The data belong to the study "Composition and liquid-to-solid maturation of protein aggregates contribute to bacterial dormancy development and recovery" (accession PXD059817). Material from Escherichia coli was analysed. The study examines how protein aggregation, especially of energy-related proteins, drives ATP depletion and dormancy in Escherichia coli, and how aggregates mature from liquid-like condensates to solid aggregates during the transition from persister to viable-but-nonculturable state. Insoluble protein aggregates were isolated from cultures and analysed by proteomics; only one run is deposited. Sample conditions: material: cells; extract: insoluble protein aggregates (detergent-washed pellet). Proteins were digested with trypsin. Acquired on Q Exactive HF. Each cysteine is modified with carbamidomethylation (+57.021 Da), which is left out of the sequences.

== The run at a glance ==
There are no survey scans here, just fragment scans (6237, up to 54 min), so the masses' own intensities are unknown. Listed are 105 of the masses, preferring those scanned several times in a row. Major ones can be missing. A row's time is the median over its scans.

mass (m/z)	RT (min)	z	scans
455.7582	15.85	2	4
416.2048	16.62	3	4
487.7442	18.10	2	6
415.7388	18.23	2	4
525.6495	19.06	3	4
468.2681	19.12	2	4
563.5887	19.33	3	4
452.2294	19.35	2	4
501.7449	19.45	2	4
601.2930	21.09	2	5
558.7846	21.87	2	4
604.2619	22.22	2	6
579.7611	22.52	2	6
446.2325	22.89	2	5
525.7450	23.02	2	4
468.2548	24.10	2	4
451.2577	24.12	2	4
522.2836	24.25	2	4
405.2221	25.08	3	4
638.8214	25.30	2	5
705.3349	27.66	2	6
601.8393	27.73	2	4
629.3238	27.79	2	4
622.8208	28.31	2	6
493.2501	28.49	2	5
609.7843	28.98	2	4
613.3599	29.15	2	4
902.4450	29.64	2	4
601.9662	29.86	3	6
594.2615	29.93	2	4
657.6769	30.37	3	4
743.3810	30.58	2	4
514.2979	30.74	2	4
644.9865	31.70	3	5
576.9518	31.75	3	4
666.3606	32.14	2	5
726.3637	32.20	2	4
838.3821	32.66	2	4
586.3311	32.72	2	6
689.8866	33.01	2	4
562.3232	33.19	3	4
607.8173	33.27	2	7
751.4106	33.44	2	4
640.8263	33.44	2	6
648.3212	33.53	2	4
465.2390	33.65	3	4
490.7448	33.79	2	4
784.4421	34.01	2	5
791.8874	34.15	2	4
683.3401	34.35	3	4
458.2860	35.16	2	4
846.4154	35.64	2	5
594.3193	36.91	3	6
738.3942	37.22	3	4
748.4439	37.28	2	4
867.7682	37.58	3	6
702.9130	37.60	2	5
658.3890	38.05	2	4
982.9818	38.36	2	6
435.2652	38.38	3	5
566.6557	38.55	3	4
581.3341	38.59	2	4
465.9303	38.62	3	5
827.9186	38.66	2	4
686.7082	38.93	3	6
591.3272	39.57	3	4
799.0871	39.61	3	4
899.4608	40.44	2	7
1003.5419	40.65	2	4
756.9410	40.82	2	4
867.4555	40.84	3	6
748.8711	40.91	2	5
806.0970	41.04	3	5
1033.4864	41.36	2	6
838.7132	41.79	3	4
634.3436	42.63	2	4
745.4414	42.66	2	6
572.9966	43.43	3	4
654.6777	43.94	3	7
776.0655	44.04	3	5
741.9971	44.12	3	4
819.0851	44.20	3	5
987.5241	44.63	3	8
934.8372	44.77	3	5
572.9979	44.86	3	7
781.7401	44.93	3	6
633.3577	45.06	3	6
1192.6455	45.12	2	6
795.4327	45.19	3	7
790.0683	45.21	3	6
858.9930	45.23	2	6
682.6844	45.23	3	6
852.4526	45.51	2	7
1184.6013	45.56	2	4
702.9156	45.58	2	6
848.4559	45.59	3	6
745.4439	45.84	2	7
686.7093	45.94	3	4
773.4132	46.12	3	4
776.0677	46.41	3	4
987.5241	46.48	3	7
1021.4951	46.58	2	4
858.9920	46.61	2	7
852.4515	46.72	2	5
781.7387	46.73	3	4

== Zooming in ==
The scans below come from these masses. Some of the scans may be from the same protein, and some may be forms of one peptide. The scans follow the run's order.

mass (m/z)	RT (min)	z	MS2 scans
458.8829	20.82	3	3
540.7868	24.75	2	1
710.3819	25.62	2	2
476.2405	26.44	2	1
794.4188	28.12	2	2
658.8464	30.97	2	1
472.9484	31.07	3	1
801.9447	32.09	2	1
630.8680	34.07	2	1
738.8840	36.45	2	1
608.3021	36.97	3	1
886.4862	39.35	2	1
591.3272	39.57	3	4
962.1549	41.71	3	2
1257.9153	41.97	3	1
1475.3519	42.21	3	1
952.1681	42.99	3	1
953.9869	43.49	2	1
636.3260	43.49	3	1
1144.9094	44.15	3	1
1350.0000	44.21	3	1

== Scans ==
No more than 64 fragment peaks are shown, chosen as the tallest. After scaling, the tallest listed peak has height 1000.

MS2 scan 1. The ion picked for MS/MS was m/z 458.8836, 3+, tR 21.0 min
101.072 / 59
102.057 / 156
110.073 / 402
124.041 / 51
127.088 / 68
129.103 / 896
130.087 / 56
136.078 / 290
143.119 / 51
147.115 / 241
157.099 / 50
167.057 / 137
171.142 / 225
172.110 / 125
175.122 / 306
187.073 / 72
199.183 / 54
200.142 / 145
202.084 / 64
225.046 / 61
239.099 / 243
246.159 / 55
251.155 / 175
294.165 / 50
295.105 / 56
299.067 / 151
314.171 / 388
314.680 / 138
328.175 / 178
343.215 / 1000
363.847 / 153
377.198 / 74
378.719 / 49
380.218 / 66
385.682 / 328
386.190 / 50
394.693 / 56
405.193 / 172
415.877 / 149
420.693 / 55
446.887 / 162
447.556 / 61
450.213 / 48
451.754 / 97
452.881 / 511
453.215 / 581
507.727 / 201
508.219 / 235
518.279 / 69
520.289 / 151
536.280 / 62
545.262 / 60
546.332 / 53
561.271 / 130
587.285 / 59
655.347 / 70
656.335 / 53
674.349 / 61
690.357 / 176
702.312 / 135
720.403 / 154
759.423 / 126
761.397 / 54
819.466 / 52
Call: EGVHLHDEDPAR
Assignment confidence: very high
Next best: none
From: Mannosyl-3-phosphoglycerate phosphatase (yedP, P76329)
Peak assignments:
m/z 102.06: a1
m/z 110.07: immonium H
m/z 129.10: int. GV-28
m/z 157.10: int. GV
m/z 172.11: y3^2
m/z 175.12: y1
m/z 187.07: b2
m/z 246.16: y2
m/z 251.16: int. HL
m/z 328.18: b6-18^2
m/z 343.22: y3
m/z 363.85: y9^3
m/z 394.69: b7^2
m/z 405.19: b4-18
m/z 415.88: y11^3
m/z 450.21: b8-18^2
m/z 452.88: p-18^3
m/z 453.22: p-17^3
m/z 507.73: b9-18^2
m/z 518.28: b5-18
m/z 545.26: y9^2
m/z 587.29: y5
m/z 702.31: y6

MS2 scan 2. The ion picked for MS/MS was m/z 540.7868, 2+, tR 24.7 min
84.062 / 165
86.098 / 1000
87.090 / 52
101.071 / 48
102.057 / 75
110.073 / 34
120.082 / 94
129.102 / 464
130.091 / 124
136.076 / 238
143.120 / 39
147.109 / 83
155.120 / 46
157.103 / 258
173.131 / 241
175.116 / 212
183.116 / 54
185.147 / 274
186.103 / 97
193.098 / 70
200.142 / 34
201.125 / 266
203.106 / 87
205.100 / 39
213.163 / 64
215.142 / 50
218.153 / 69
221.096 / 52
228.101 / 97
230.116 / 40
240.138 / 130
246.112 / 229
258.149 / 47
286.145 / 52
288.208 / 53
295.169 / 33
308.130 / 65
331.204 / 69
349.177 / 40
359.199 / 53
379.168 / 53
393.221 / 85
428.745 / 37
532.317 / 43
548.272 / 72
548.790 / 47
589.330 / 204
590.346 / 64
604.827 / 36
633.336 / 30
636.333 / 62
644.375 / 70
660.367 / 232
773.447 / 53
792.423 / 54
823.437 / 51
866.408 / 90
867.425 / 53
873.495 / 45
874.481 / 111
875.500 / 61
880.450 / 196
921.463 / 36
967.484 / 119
Call: LSGYAGSAGVAK
Assignment confidence: very high
Next best: none
From: DNA repair protein RadA (radA, P24554)
Peak assignments:
m/z 86.10: immonium L/I
m/z 129.10: y1-18
m/z 136.08: immonium Y
m/z 173.13: a2
m/z 183.12: b2-18
m/z 200.14: y2-18
m/z 201.13: b2
m/z 218.15: y2
m/z 240.14: b3-18
m/z 258.15: b3
m/z 295.17: y7^2
m/z 532.32: y6
m/z 589.33: y7
m/z 660.37: y8
m/z 823.44: y9
m/z 880.45: y10
m/z 967.48: y11

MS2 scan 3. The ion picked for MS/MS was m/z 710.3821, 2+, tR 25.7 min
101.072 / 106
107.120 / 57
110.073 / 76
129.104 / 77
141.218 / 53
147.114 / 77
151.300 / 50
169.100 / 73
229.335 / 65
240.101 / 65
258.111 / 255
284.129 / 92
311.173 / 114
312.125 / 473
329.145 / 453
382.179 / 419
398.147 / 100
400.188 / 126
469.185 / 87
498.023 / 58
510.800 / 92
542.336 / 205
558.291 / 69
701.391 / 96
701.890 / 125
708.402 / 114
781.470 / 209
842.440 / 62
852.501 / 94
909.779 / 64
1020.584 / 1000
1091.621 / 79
Call: QEAAPAAAPAPAAGVK
Assignment confidence: high
Next best: none
From: Dihydrolipoyllysine-residue acetyltransferase component of pyruvate dehydrogenase complex (aceF, P06959)
Peak assignments:
m/z 101.07: a1
m/z 129.10: y1-18
m/z 147.11: y1
m/z 169.10: int. AP
m/z 240.10: b2-18
m/z 258.11: b2
m/z 311.17: int. AAPA
m/z 312.13: b3-17
m/z 329.15: b3
m/z 382.18: b4-18
m/z 400.19: b4
m/z 510.80: y12^2
m/z 542.34: y6
m/z 701.39: p-18^2
m/z 701.89: p-17^2
m/z 781.47: y9
m/z 852.50: y10
m/z 1020.58: y12
m/z 1091.62: y13

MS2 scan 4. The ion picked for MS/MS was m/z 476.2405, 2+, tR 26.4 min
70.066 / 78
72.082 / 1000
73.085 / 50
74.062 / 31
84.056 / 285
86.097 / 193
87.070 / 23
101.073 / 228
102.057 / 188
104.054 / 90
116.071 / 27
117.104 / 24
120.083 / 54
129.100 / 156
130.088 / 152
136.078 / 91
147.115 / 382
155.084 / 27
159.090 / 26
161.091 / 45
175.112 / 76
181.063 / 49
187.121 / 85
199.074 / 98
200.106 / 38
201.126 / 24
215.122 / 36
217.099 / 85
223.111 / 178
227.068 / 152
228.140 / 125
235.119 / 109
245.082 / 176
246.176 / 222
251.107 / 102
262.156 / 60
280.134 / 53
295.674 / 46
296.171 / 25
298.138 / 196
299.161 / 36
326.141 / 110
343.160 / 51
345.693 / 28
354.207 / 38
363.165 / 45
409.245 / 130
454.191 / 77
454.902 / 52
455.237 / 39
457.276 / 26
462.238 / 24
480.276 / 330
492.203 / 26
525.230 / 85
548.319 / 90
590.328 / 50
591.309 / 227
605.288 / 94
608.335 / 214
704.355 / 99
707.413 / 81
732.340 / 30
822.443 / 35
Call: EDVQAYVK
Assignment confidence: very high
Next best: none
From: Dihydrolipoyllysine-residue acetyltransferase component of pyruvate dehydrogenase complex (aceF, P06959)
Peak assignments:
m/z 72.08: immonium V
m/z 73.09: immonium V 13C
m/z 130.09: y1-17
m/z 136.08: immonium Y
m/z 147.12: y1
m/z 227.07: b2-18
m/z 326.14: b3-18
m/z 343.16: int. DVQ
m/z 345.69: y6-17^2
m/z 354.21: y6^2
m/z 363.17: int. QAY
m/z 409.25: y3
m/z 454.19: b4-18
m/z 462.24: int. VQAY
m/z 480.28: y4
m/z 525.23: b5-18
m/z 591.31: y5-17
m/z 608.34: y5
m/z 707.41: y6
m/z 822.44: y7

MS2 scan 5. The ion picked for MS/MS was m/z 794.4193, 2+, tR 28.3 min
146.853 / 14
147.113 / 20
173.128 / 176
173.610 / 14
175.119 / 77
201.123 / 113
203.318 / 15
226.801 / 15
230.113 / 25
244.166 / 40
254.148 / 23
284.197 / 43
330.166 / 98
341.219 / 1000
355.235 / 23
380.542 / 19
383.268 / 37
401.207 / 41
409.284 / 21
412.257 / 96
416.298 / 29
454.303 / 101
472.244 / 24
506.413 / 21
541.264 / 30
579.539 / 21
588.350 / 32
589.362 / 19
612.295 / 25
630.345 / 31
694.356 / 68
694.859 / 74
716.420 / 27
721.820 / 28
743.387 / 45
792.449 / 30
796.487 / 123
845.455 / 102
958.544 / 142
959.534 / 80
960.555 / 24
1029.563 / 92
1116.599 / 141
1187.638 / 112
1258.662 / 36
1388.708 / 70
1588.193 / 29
Call: TVEAASALEQGDLKR
Assignment confidence: very high
Next best: none
From: Galactokinase (galK, P0A6T4)
Peak assignments:
m/z 173.13: a2
m/z 175.12: y1
m/z 201.12: b2
m/z 230.11: int. AAS
m/z 330.17: b3
m/z 401.21: b4
m/z 416.30: y3
m/z 472.24: b5
m/z 541.26: b6-18
m/z 588.35: y5
m/z 612.30: b7-18
m/z 694.36: y13^2
m/z 694.86: y13^2 13C
m/z 743.39: b8
m/z 845.46: y7
m/z 958.54: y8
m/z 1029.56: y9
m/z 1116.60: y10
m/z 1187.64: y11
m/z 1258.66: y12

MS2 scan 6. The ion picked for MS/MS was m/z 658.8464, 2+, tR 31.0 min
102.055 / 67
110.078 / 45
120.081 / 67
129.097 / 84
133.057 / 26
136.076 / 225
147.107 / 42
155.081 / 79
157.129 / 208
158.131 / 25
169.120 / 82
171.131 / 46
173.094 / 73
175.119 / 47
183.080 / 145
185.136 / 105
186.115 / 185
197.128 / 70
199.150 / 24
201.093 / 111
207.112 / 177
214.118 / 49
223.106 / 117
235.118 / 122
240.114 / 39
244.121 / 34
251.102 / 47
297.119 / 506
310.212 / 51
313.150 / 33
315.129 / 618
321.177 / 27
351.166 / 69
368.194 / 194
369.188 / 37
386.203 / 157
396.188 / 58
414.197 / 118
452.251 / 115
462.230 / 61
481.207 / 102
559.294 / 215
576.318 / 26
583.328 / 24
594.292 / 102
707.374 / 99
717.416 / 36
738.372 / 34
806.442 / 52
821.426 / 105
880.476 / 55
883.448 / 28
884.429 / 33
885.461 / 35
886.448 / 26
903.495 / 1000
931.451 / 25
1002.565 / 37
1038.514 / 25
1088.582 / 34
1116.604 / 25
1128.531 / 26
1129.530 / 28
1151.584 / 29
Call: EANVPVILCSSK
Assignment confidence: very high
Next best: none
From: Mannosyl-3-phosphoglycerate phosphatase (yedP, P76329)
Peak assignments:
m/z 102.06: a1
m/z 173.09: a2
m/z 197.13: int. VP
m/z 214.12: int. NV
m/z 297.12: b3-18
m/z 310.21: int. PVI
m/z 315.13: b3
m/z 321.18: y3
m/z 386.20: a4
m/z 396.19: b4-18
m/z 414.20: b4
m/z 452.25: y8^2
m/z 481.21: y4
m/z 583.33: int. PVILC
m/z 594.29: y5
m/z 707.37: y6
m/z 806.44: y7
m/z 903.50: y8
m/z 1002.57: y9
m/z 1116.60: y10

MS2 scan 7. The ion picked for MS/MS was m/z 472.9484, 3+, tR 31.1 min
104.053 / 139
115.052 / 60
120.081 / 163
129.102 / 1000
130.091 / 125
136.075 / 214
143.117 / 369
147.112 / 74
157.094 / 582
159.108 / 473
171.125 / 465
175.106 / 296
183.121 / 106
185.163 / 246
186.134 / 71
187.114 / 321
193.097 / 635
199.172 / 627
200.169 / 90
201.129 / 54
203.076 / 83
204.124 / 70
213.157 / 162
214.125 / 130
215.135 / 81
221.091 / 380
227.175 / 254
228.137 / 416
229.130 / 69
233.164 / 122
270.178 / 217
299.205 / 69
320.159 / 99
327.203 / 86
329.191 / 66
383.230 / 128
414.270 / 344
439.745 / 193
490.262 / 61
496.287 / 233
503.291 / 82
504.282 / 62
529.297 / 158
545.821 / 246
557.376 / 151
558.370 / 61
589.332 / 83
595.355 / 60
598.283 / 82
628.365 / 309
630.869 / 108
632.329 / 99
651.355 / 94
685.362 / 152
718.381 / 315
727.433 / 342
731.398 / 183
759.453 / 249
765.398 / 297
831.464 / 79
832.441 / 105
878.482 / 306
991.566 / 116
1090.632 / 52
Call: GVAVVIINSNFKR
Assignment confidence: very high
Next best: none
From: Galactokinase (galK, P0A6T4)
Peak assignments:
m/z 120.08: immonium F
m/z 129.10: a2
m/z 157.09: b2
m/z 228.14: b3
m/z 299.21: a4
m/z 327.20: b4
m/z 439.75: y7^2
m/z 496.29: y8^2
m/z 545.82: y9^2
m/z 595.36: y10^2
m/z 630.87: y11^2
m/z 651.36: y5
m/z 765.40: y6
m/z 878.48: y7
m/z 991.57: y8
m/z 1090.63: y9

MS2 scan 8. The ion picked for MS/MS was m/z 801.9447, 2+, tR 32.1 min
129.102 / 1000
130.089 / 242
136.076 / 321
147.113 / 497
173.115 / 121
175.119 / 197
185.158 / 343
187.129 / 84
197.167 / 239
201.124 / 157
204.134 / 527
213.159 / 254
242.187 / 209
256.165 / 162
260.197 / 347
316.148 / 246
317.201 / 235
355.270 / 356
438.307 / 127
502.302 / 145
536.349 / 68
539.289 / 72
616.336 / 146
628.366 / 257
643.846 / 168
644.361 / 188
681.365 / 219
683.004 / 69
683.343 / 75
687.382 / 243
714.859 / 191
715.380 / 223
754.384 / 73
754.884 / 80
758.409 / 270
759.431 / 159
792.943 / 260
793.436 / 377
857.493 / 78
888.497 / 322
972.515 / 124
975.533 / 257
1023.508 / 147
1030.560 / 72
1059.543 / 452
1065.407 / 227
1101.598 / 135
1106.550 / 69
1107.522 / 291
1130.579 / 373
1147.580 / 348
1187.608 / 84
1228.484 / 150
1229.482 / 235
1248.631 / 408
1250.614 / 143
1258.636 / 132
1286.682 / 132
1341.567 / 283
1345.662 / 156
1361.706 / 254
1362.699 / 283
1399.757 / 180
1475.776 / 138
Call: KLLTGDSPFAANALGK
Assignment confidence: very high
Next best: none
From: Protein/nucleic acid deglycase HchA (hchA, Q8XB78)
Peak assignments:
m/z 129.10: y1-18
m/z 147.11: y1
m/z 204.13: y2
m/z 242.19: b2
m/z 355.27: b3
m/z 438.31: b4-18
m/z 502.30: y5
m/z 628.37: b6
m/z 643.85: b13^2
m/z 644.36: y7
m/z 681.37: y14^2
m/z 792.94: p-18^2
m/z 793.44: p-17^2
m/z 888.50: y9
m/z 975.53: y10
m/z 1030.56: b10
m/z 1101.60: b11
m/z 1147.58: y12
m/z 1248.63: y13
m/z 1286.68: b13
m/z 1361.71: y14
m/z 1362.70: y14 13C
m/z 1399.76: b14

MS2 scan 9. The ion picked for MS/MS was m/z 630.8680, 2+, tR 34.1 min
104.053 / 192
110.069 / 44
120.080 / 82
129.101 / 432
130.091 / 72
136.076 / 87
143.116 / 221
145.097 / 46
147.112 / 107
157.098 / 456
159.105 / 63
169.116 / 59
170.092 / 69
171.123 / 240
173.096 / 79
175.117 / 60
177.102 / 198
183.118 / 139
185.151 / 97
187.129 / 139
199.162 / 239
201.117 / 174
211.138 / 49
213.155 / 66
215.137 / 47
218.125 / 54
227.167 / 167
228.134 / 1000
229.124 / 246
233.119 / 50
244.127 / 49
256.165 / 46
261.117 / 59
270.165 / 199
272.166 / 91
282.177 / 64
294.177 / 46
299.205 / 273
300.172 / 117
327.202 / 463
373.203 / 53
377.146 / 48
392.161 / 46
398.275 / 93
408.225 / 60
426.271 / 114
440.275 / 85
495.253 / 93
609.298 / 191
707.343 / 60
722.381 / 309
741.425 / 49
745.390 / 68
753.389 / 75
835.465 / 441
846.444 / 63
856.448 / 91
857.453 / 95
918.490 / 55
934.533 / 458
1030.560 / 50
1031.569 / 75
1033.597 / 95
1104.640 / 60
Relative to scan 7, the neutral mass is about 156.10 Da lighter. The peaks in common include scan 7's b2, b3 and b4. Moved by the same mass: scan 7's y5 to 495.25 (y4 here), y6 to 609.30 (y5 here), y7 to 722.38 (y6 here), y8 to 835.47 (y7 here), y9 to 934.53 (y8 here).
Call: GVAVVIINSNFK
Assignment confidence: very high
Next best: none
From: Galactokinase (galK, P0A6T4)
Peak assignments:
m/z 120.08: immonium F
m/z 129.10: a2
m/z 147.11: y1
m/z 157.10: b2
m/z 228.13: b3
m/z 294.18: y2
m/z 299.21: a4
m/z 327.20: b4
m/z 398.28: a5
m/z 408.23: y3
m/z 426.27: b5
m/z 495.25: y4
m/z 609.30: y5
m/z 722.38: y6
m/z 835.47: y7
m/z 934.53: y8
m/z 1033.60: y9
m/z 1104.64: y10

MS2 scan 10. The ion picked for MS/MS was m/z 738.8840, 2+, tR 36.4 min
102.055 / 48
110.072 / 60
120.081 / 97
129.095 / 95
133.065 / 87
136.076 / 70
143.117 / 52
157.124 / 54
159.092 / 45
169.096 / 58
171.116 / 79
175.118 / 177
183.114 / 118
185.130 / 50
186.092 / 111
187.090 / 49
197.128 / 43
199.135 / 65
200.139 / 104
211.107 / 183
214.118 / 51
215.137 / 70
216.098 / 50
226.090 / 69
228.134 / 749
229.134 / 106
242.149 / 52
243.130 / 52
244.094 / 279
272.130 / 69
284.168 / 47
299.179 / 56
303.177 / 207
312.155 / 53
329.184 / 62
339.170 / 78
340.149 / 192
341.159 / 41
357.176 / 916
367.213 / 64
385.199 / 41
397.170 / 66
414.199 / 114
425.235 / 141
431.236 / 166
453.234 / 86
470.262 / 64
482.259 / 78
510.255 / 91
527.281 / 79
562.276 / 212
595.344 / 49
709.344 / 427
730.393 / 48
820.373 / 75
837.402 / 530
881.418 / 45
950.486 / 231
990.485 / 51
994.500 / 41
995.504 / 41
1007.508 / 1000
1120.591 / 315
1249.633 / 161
Call: LNELGLQFMQGAR
Assignment confidence: very high
Next best: none
From: Mannosyl-3-phosphoglycerate phosphatase (yedP, P76329)
Peak assignments:
m/z 102.06: immonium E
m/z 120.08: immonium F
m/z 175.12: y1
m/z 200.14: a2
m/z 211.11: b2-17
m/z 216.10: int. NE-28
m/z 228.13: b2
m/z 242.15: int. LQ
m/z 244.09: int. NE
m/z 303.18: y3
m/z 329.18: a3
m/z 339.17: b3-18
m/z 340.15: b3-17
m/z 357.18: b3
m/z 414.20: int. NELG
m/z 431.24: y4
m/z 453.23: b4-17
m/z 470.26: b4
m/z 510.26: b5-17
m/z 527.28: b5
m/z 562.28: y5
m/z 709.34: y6
m/z 820.37: y7-17
m/z 837.40: y7
m/z 950.49: y8
m/z 990.49: y9-17
m/z 1007.51: y9
m/z 1120.59: y10
m/z 1249.63: y11

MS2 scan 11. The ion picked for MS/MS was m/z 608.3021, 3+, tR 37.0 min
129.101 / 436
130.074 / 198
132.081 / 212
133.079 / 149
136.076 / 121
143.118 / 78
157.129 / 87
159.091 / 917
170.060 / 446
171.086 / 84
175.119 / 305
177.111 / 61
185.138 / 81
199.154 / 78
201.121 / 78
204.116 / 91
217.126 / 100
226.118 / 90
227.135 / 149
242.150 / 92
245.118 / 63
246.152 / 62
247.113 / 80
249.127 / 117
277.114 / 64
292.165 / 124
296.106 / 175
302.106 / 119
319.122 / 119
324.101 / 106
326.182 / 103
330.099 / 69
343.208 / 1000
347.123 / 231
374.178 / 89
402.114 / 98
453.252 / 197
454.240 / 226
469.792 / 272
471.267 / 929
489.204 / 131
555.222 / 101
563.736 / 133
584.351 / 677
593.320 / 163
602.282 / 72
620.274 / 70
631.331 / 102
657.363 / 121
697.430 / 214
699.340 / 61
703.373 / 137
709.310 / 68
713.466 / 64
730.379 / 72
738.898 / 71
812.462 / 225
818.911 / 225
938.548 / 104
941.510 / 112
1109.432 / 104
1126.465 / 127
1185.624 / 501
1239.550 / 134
Call: WCYKPFEDLIQPAR
Assignment confidence: very high
Next best: none
From: Dipeptide-binding protein (dppA, P23847)
Peak assignments:
m/z 136.08: immonium Y
m/z 159.09: immonium W
m/z 175.12: y1
m/z 226.12: int. QP
m/z 242.15: int. IQ
m/z 292.17: int. YK
m/z 296.11: int. CY-28
m/z 319.12: a2
m/z 324.10: int. CY
m/z 326.18: y3-17
m/z 343.21: y3
m/z 454.24: y4-17
m/z 471.27: y4
m/z 555.22: b8-17^2
m/z 563.74: b8^2
m/z 584.35: y5
m/z 593.32: y10^2
m/z 602.28: int. PFEDL
m/z 620.27: b9^2
m/z 657.36: y11^2
m/z 697.43: y6
m/z 730.38: y12-17^2
m/z 738.90: y12^2
m/z 812.46: y7
m/z 818.91: y13^2
m/z 941.51: y8
m/z 1109.43: b8-17
m/z 1126.47: b8
m/z 1185.62: y10
m/z 1239.55: b9

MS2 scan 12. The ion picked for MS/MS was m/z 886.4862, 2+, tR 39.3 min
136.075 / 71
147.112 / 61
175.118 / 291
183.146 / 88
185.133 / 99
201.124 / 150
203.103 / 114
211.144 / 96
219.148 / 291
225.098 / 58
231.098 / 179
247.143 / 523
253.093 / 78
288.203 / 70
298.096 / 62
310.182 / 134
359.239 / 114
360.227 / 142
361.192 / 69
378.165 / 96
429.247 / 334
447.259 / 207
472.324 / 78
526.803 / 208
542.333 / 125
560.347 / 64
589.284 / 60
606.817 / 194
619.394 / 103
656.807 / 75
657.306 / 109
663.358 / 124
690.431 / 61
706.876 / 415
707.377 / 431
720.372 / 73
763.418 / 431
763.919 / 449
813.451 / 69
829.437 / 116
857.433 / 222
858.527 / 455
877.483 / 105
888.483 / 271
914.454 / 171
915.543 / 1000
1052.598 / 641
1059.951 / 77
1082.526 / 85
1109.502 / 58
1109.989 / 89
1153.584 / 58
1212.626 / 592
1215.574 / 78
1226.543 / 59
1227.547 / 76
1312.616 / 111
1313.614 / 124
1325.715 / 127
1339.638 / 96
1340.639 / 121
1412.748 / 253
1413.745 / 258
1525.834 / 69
Call: FVISLCHGPAAFLALR
Assignment confidence: very high
Next best: none
From: Protein/nucleic acid deglycase HchA (hchA, Q8XB78)
Peak assignments:
m/z 175.12: y1
m/z 201.12: int. IS
m/z 219.15: a2
m/z 247.14: b2
m/z 288.20: y2
m/z 298.10: int. CH
m/z 359.24: y3
m/z 360.23: b3
m/z 429.25: b4-18
m/z 447.26: b4
m/z 472.32: y4
m/z 526.80: y10^2
m/z 542.33: b5-18
m/z 560.35: b5
m/z 606.82: y11^2
m/z 619.39: y5
m/z 663.36: y12^2
m/z 690.43: y6
m/z 706.88: y13^2
m/z 707.38: b13^2
m/z 720.37: b6
m/z 763.42: y14^2
m/z 763.92: y14^2 13C
m/z 829.44: a7
m/z 857.43: b7
m/z 858.53: y8
m/z 877.48: p-18^2
m/z 914.45: b8
m/z 915.54: y9
m/z 1052.60: y10
m/z 1153.58: b11
m/z 1212.63: y11
m/z 1325.72: y12
m/z 1412.75: y13
m/z 1413.75: b13
m/z 1525.83: y14

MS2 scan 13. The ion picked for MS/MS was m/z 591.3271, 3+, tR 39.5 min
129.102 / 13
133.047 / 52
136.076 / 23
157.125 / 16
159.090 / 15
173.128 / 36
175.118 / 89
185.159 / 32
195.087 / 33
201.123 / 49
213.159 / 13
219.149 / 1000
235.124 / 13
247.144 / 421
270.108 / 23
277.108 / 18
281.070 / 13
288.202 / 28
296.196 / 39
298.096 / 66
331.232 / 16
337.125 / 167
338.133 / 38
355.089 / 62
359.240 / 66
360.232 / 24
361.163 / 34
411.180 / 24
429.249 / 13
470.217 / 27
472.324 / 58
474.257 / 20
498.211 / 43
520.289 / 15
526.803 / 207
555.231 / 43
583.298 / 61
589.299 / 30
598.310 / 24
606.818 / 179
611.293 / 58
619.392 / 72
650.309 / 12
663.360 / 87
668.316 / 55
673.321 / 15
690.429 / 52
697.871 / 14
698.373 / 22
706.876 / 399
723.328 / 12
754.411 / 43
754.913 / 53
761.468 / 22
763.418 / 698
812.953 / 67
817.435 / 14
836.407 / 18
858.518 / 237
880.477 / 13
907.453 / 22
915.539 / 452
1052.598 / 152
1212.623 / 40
Same neutral mass as scan 12, at another charge and at about the same time. The peaks in common include that scan's y9, y10, y10^2, y11, y11^2, y12^2, y13^2 and y14^2.
Call: FVISLCHGPAAFLALR
Assignment confidence: very high
Next best: none
From: Protein/nucleic acid deglycase HchA (hchA, Q8XB78)
Peak assignments:
m/z 173.13: int. IS-28
m/z 175.12: y1
m/z 195.09: int. HG
m/z 201.12: int. IS
m/z 213.16: int. VI
m/z 219.15: a2
m/z 247.14: b2
m/z 288.20: y2
m/z 298.10: int. CH
m/z 359.24: y3
m/z 411.18: int. LCH
m/z 429.25: b4-18
m/z 472.32: y4
m/z 498.21: int. SLCH
m/z 526.80: y10^2
m/z 598.31: y11-17^2
m/z 606.82: y11^2
m/z 619.39: y5
m/z 663.36: y12^2
m/z 690.43: y6
m/z 697.87: y13-18^2
m/z 698.37: y13-18^2 13C
m/z 706.88: y13^2
m/z 754.41: y14-18^2
m/z 754.91: y14-18^2 13C
m/z 761.47: y7
m/z 763.42: y14^2
m/z 812.95: y15^2
m/z 858.52: y8
m/z 915.54: y9
m/z 1052.60: y10
m/z 1212.62: y11

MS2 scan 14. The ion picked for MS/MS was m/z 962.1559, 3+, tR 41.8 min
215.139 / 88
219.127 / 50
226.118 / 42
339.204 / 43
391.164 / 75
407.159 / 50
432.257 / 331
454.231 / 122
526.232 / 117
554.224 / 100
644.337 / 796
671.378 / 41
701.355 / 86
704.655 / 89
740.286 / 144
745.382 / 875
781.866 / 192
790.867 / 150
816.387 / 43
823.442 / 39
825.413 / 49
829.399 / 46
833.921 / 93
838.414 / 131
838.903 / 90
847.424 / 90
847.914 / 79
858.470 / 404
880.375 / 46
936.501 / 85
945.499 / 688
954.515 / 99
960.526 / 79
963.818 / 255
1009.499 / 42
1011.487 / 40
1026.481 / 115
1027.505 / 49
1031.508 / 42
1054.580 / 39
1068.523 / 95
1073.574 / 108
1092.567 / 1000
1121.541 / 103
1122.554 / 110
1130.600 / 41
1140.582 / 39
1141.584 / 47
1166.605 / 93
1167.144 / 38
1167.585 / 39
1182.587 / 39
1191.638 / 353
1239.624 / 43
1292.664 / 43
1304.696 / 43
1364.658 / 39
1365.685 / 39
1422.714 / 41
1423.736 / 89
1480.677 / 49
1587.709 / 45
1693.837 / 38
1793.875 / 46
Call: AFDGYWGTKPQIDTLVFSITPDASVR
Assignment confidence: high
Next best: none
From: Dipeptide-binding protein (dppA, P23847)
Peak assignments:
m/z 215.14: int. TL
m/z 226.12: int. PQ
m/z 339.20: int. PQI
m/z 391.16: b4
m/z 432.26: y4
m/z 454.23: int. PQID
m/z 526.23: a5
m/z 554.22: b5
m/z 644.34: y6
m/z 745.38: y7
m/z 781.87: b14-18^2
m/z 790.87: b14^2
m/z 838.41: b15-18^2
m/z 838.90: b15-17^2
m/z 847.42: b15^2
m/z 858.47: y8
m/z 880.38: b8-18
m/z 945.50: y9
m/z 1026.48: b9
m/z 1092.57: y10
m/z 1191.64: y11
m/z 1364.66: b12
m/z 1693.84: b15

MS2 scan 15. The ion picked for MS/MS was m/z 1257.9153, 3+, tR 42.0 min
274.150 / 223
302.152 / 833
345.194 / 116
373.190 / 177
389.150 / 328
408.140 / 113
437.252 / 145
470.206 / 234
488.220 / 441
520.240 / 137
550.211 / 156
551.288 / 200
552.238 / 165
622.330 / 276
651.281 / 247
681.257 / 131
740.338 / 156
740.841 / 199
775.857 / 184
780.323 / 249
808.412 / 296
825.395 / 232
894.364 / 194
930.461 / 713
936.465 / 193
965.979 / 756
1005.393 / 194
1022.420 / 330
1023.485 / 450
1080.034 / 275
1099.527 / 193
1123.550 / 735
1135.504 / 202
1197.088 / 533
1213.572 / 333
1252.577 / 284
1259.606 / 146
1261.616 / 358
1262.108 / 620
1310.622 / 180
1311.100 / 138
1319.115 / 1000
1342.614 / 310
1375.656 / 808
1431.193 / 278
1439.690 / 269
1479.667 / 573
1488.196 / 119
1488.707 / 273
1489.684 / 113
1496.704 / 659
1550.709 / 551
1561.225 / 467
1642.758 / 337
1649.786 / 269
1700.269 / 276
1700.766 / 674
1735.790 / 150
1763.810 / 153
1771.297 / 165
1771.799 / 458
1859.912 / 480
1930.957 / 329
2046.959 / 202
Call: VMAADYENQLDEFSLDAPIVAHENYQWANYVR
Assignment confidence: very high
Next best: none
From: Galactokinase (galK, P0A6T4)
Peak assignments:
m/z 302.15: b3
m/z 345.19: a4
m/z 373.19: b4
m/z 389.15: int. MAAD
m/z 408.14: int. DYE
m/z 437.25: y3
m/z 470.21: b5-18
m/z 488.22: b5
m/z 551.29: y4
m/z 622.33: y5
m/z 651.28: b6
m/z 740.34: y11^2
m/z 740.84: y11^2 13C
m/z 775.86: y12^2
m/z 780.32: b7
m/z 808.41: y6
m/z 825.40: y13^2
m/z 894.36: b8
m/z 930.46: y15^2
m/z 936.47: y7
m/z 965.98: y16^2
m/z 1005.39: b9-17
m/z 1022.42: b9
m/z 1023.49: y17^2
m/z 1080.03: y18^2
m/z 1099.53: y8
m/z 1123.55: y19^2
m/z 1135.50: b10
m/z 1197.09: y20^2
m/z 1213.57: y9
m/z 1261.62: y21^2
m/z 1262.11: y21^2 13C
m/z 1310.62: y22-17^2
m/z 1319.12: y22^2
m/z 1342.61: y10
m/z 1375.66: y23^2
m/z 1431.19: y24-17^2
m/z 1439.69: y24^2
m/z 1479.67: y11
m/z 1488.20: y25-17^2
m/z 1488.71: y25-17^2 13C
m/z 1496.70: y25^2
m/z 1550.71: y12
m/z 1561.23: y26^2
m/z 1642.76: y27^2
m/z 1649.79: y13
m/z 1700.27: y28^2
m/z 1700.77: y28^2 13C
m/z 1735.79: y29^2
m/z 1771.30: y30^2
m/z 1771.80: y30^2 13C
m/z 1859.91: y15
m/z 1930.96: y16

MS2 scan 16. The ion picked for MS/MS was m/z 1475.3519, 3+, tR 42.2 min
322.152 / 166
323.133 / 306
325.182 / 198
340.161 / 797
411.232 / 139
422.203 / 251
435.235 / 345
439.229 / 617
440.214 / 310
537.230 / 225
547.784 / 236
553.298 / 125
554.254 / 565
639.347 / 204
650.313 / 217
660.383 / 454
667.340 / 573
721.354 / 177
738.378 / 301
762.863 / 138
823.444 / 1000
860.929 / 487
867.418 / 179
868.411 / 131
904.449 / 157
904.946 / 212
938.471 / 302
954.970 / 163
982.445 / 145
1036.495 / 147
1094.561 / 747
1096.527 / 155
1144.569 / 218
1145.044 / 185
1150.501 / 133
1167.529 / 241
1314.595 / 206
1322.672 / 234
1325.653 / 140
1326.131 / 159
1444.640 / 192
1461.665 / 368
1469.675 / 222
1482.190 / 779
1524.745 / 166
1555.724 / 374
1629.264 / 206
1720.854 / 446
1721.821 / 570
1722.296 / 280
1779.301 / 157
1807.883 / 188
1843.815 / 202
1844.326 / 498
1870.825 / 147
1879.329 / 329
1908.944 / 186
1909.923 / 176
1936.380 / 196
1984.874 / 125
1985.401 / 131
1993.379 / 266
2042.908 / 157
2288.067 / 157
Call: NPQVDIAEDNAFFPSEYSLSQYTSPVSDLDGVDYPKPYR
Assignment confidence: very high
Next best: none
From: Protein/nucleic acid deglycase HchA (hchA, Q8XB78)
Peak assignments:
m/z 322.15: b3-18
m/z 323.13: b3-17
m/z 340.16: b3
m/z 411.23: a4
m/z 422.20: b4-17
m/z 435.24: y3
m/z 439.23: b4
m/z 440.21: int. PQVD
m/z 537.23: b5-17
m/z 547.78: y9^2
m/z 553.30: int. PQVDI
m/z 554.25: b5
m/z 639.35: a6
m/z 650.31: b6-17
m/z 660.38: y5
m/z 667.34: b6
m/z 721.35: b7-17
m/z 738.38: b7
m/z 762.86: y13^2
m/z 823.44: y6
m/z 860.93: y15^2
m/z 867.42: b8
m/z 904.45: y16^2
m/z 904.95: y16^2 13C
m/z 938.47: y7
m/z 954.97: y17^2
m/z 982.45: b9
m/z 1036.50: y18^2
m/z 1094.56: y9
m/z 1150.50: b11-17
m/z 1167.53: b11
m/z 1314.60: b12
m/z 1322.67: y11
m/z 1444.64: b13-17
m/z 1461.67: b13
m/z 1469.68: p-17^3
m/z 1482.19: y26^2
m/z 1524.75: y13
m/z 1555.72: y27^2
m/z 1629.26: y28^2
m/z 1720.85: y15
m/z 1721.82: y30^2
m/z 1779.30: y31^2
m/z 1807.88: y16
m/z 1870.83: y33-17^2
m/z 1908.94: y17

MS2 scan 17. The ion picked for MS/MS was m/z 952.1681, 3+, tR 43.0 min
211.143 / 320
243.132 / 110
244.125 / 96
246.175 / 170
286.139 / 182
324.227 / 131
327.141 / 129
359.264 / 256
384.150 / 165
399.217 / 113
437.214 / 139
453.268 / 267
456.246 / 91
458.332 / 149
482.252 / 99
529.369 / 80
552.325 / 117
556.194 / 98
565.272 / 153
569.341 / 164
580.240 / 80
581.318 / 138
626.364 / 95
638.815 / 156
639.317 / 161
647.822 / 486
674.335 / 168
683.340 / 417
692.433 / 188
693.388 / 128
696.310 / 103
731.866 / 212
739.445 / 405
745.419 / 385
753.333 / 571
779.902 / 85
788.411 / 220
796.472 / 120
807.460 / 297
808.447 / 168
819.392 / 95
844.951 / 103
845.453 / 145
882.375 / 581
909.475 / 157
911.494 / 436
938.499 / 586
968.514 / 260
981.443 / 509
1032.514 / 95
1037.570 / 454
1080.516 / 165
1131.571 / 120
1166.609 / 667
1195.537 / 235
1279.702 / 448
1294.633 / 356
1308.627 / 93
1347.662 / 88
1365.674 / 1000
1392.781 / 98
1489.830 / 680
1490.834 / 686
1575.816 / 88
Call: RPTTLGLGDGPNDAPLLEVMDYAVIVK
Assignment confidence: very high
Next best: none
From: Mannosyl-3-phosphoglycerate phosphatase (yedP, P76329)
Peak assignments:
m/z 211.14: int. PL
m/z 243.13: int. LE
m/z 324.23: int. PLL
m/z 359.26: y3
m/z 384.15: int. DGPN
m/z 453.27: int. PLLE
m/z 456.25: b9^2
m/z 458.33: y4
m/z 529.37: y5
m/z 569.34: b5
m/z 626.36: b6
m/z 638.82: b13-18^2
m/z 639.32: b13-18^2 13C
m/z 647.82: b13^2
m/z 674.34: b14-18^2
m/z 683.34: b14^2
m/z 692.43: y6
m/z 731.87: b15^2
m/z 739.45: b7
m/z 745.42: y13^2
m/z 779.90: b16-17^2
m/z 788.41: b16^2
m/z 796.47: b8
m/z 807.46: y7
m/z 844.95: b17^2
m/z 845.45: b17^2 13C
m/z 909.48: b18^2
m/z 911.49: b9
m/z 938.50: y8
m/z 968.51: b10
m/z 1037.57: y9
m/z 1166.61: y10
m/z 1279.70: y11
m/z 1294.63: b13
m/z 1347.66: b14-18
m/z 1365.67: b14
m/z 1392.78: y12
m/z 1489.83: y13
m/z 1490.83: y13 13C
m/z 1575.82: b16
Probable second peptide in the scan: EGVITVEDGTGLQDELDVVEGMQFDR [z=3] - b3 286.14, y3 437.21, y4 565.27, y5 696.31, y6 753.33, y7 882.38, y8 981.44, y9 1080.52, y10 1195.54, y11 1308.63

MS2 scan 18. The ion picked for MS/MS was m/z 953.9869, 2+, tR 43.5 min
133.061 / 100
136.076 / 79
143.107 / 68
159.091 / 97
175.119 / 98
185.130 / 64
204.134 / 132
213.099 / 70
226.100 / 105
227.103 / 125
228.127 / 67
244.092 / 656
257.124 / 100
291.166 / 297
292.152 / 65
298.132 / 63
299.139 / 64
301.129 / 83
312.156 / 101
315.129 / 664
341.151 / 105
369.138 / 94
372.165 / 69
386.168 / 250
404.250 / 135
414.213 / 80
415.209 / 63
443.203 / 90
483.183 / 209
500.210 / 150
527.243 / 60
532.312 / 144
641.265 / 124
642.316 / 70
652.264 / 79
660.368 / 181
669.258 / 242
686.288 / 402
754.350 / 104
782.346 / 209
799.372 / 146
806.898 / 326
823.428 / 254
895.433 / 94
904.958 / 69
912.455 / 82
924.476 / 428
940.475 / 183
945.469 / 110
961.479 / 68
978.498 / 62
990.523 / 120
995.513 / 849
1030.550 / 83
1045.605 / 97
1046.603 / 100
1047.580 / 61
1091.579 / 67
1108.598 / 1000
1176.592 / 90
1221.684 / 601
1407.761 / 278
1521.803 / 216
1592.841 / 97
Call: DQAANWIIATYQQLSGK
Assignment confidence: very high
Next best: none
From: Mannosyl-3-phosphoglycerate phosphatase (yedP, P76329)
Peak assignments:
m/z 136.08: immonium Y
m/z 159.09: immonium W
m/z 185.13: int. IA
m/z 204.13: y2
m/z 244.09: b2
m/z 257.12: int. QQ
m/z 291.17: y3
m/z 301.13: int. NW
m/z 315.13: b3
m/z 369.14: b4-17
m/z 372.17: int. ANW
m/z 386.17: b4
m/z 404.25: y4
m/z 414.21: int. NWI
m/z 443.20: int. AANW
m/z 483.18: b5-17
m/z 500.21: b5
m/z 532.31: y5
m/z 660.37: y6
m/z 669.26: b6-17
m/z 686.29: b6
m/z 782.35: b7-17
m/z 799.37: b7
m/z 823.43: y7
m/z 895.43: b8-17
m/z 912.46: b8
m/z 924.48: y8
m/z 945.47: p-17^2
m/z 995.51: y9
m/z 1091.58: y10-17
m/z 1108.60: y10
m/z 1221.68: y11
m/z 1407.76: y12
m/z 1521.80: y13
m/z 1592.84: y14

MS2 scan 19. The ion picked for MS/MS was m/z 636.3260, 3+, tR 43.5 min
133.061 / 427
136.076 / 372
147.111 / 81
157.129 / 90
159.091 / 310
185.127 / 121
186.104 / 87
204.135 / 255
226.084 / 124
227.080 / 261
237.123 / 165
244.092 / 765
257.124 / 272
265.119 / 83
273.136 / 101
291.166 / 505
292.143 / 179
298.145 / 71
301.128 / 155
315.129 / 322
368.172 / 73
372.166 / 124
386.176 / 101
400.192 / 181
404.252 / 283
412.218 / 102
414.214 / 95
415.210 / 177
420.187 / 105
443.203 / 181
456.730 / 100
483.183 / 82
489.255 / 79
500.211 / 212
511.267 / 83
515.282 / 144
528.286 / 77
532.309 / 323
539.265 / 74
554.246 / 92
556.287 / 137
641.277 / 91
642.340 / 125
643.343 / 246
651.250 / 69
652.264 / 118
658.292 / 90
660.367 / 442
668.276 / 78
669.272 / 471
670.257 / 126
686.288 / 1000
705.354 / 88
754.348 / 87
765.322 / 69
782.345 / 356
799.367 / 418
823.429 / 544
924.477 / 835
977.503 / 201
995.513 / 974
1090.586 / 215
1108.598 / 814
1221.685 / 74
The same neutral mass as scan 18, in a different charge state and at about the same time. Shared peaks include that scan's y4, y5, y6, y7, y8, y9, y10 and y11.
Call: DQAANWIIATYQQLSGK
Assignment confidence: very high
Next best: none
From: Mannosyl-3-phosphoglycerate phosphatase (yedP, P76329)
Peak assignments:
m/z 136.08: immonium Y
m/z 147.11: y1
m/z 159.09: immonium W
m/z 185.13: int. IA
m/z 204.14: y2
m/z 226.08: b2-18
m/z 237.12: int. TY-28
m/z 244.09: b2
m/z 257.12: int. QQ
m/z 265.12: int. TY
m/z 273.14: int. NW-28
m/z 291.17: y3
m/z 301.13: int. NW
m/z 315.13: b3
m/z 372.17: int. ANW
m/z 404.25: y4
m/z 412.22: y7^2
m/z 414.21: int. NWI
m/z 420.19: int. YQQ
m/z 443.20: int. AANW
m/z 483.18: b5-17
m/z 489.26: y9-18^2
m/z 500.21: b5
m/z 515.28: y5-17
m/z 532.31: y5
m/z 643.34: y6-17
m/z 658.29: a6
m/z 660.37: y6
m/z 668.28: b6-18
m/z 686.29: b6
m/z 782.35: b7-17
m/z 799.37: b7
m/z 823.43: y7
m/z 924.48: y8
m/z 977.50: y9-18
m/z 995.51: y9
m/z 1090.59: y10-18
m/z 1108.60: y10
m/z 1221.69: y11

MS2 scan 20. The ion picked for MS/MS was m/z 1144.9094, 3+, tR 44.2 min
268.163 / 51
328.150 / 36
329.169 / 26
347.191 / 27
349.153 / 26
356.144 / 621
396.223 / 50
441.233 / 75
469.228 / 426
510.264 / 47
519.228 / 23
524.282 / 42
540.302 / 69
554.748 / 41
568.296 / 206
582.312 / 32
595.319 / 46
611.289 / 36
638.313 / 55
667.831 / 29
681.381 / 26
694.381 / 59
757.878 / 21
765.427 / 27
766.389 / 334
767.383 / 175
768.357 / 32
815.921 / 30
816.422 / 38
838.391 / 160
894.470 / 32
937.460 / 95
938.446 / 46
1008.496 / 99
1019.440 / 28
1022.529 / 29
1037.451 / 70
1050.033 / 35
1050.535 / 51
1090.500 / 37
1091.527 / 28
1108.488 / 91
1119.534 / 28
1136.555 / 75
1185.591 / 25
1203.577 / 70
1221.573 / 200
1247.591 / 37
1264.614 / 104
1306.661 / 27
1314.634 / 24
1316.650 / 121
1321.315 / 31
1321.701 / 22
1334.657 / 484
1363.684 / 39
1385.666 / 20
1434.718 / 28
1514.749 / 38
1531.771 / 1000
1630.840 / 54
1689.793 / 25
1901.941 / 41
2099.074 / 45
Call: MTGGGFGGCIVALIPEELVPAVQQAVAEQYEAK
Assignment confidence: very high
Next best: none
From: Galactokinase (galK, P0A6T4)
Peak assignments:
m/z 268.16: int. VPA
m/z 347.19: y3
m/z 356.14: int. PEE
m/z 396.22: int. PAVQ
m/z 469.23: int. IPEE
m/z 524.28: int. PAVQQ
m/z 568.30: int. PEELV
m/z 595.32: int. PAVQQA
m/z 638.31: y5
m/z 757.88: y14-17^2
m/z 766.39: y14^2
m/z 815.92: y15^2
m/z 816.42: y15^2 13C
m/z 838.39: y7
m/z 937.46: y8
m/z 1008.50: y9
m/z 1019.44: b11-18
m/z 1037.45: b11
m/z 1050.03: y19^2
m/z 1050.54: y19^2 13C
m/z 1108.49: b12
m/z 1119.53: y10-17
m/z 1136.56: y10
m/z 1221.57: b13
m/z 1247.59: y11-17
m/z 1264.61: y11
m/z 1306.66: a14
m/z 1316.65: b14-18
m/z 1334.66: b14
m/z 1363.68: y12
m/z 1434.72: y13
m/z 1514.75: y14-17
m/z 1531.77: y14
m/z 1630.84: y15
m/z 1689.79: b17
m/z 1901.94: b19
m/z 2099.07: y19

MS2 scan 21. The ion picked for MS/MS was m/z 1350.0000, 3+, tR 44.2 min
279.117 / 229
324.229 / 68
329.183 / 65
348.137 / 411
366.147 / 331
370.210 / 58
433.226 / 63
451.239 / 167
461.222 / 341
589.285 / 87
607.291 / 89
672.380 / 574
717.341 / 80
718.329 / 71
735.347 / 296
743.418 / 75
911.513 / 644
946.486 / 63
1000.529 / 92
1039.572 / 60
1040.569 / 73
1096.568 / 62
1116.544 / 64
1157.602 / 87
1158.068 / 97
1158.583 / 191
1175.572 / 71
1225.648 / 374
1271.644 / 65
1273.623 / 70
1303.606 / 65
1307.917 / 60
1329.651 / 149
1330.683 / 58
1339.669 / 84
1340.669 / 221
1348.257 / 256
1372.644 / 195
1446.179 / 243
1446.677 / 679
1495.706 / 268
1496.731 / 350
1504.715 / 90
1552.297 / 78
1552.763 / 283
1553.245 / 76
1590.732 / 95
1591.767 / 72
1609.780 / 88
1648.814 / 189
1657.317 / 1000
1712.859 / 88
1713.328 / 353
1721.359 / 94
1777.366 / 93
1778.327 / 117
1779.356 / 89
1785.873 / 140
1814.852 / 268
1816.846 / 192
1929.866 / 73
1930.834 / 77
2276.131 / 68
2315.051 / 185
Call: MFSIQQPLLVFSDLDGTLLDSHSYDWQPAAPWLTR
Assignment confidence: high
Next best: none
From: Mannosyl-3-phosphoglycerate phosphatase (yedP, P76329)
Peak assignments:
m/z 279.12: b2
m/z 324.23: int. PLL
m/z 329.18: int. SIQ
m/z 348.14: b3-18
m/z 366.15: b3
m/z 370.21: int. IQQ
m/z 461.22: b4-18
m/z 589.29: b5-18
m/z 607.29: b5
m/z 672.38: y5
m/z 717.34: b6-18
m/z 718.33: b6-17
m/z 735.35: b6
m/z 743.42: y6
m/z 911.51: y8
m/z 1039.57: y9
m/z 1040.57: b9-18
m/z 1225.65: y10
m/z 1340.67: y11
m/z 1372.64: y24^2
m/z 1446.18: y25^2
m/z 1446.68: y25^2 13C
m/z 1495.71: y26^2
m/z 1648.81: y29-17^2
m/z 1657.32: y29^2
m/z 1712.86: y30-17^2
m/z 1721.36: y30^2
m/z 1814.85: y15
m/z 1929.87: y16

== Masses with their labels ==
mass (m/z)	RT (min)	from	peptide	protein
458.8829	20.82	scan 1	EGVHLHDEDPAR	yedP
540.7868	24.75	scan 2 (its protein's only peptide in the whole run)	LSGYAGSAGVAK	radA (rests on one peptide)
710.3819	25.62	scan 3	QEAAPAAAPAPAAGVK	aceF
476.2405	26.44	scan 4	EDVQAYVK	aceF
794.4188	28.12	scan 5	TVEAASALEQGDLKR	galK
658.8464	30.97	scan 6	EANVPVILCSSK	yedP
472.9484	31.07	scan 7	GVAVVIINSNFKR	galK
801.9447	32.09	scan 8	KLLTGDSPFAANALGK	hchA
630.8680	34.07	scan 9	GVAVVIINSNFK	galK
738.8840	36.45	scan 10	LNELGLQFMQGAR	yedP
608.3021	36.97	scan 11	WCYKPFEDLIQPAR	dppA
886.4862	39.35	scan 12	FVISLCHGPAAFLALR	hchA
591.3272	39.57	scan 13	FVISLCHGPAAFLALR	hchA
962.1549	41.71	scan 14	AFDGYWGTKPQIDTLVFSITPDASVR	dppA
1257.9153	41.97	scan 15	VMAADYENQLDEFSLDAPIVAHENYQWANYVR	galK
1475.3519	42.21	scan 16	NPQVDIAEDNAFFPSEYSLSQYTSPVSDLDGVDYPKPYR	hchA
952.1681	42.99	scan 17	RPTTLGLGDGPNDAPLLEVMDYAVIVK	yedP
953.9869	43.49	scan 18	DQAANWIIATYQQLSGK	yedP
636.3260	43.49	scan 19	DQAANWIIATYQQLSGK	yedP
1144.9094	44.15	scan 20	MTGGGFGGCIVALIPEELVPAVQQAVAEQYEAK	galK
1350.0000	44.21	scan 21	MFSIQQPLLVFSDLDGTLLDSHSYDWQPAAPWLTR	yedP

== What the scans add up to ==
- Scans 1, 6, 10, 17, 18, 19 and 21: 6 peptides of Mannosyl-3-phosphoglycerate phosphatase (yedP, P76329). These scans cover residues 1-35, 38-49, 165-177, 189-232 and 237-248 of its 271 residues.
- Scans 3 and 4: 2 peptides of Dihydrolipoyllysine-residue acetyltransferase component of pyruvate dehydrogenase complex (aceF, P06959). These scans cover residues 192-207 and 359-366 of its 630 residues.
- Scans 5, 7, 9, 15 and 20: 5 peptides of Galactokinase (galK, P0A6T4). These scans cover residues 66-97, 204-216, 275-289 and 331-363 of its 382 residues.
- Scans 8, 12, 13 and 16: 3 peptides of Protein/nucleic acid deglycase HchA (hchA, Q8XB78). These scans cover residues 8-46, 180-195 and 256-271 of its 283 residues.
- Scans 11 and 14: 2 peptides of Dipeptide-binding protein (dppA, P23847). These scans cover residues 228-253 and 462-475 of its 535 residues.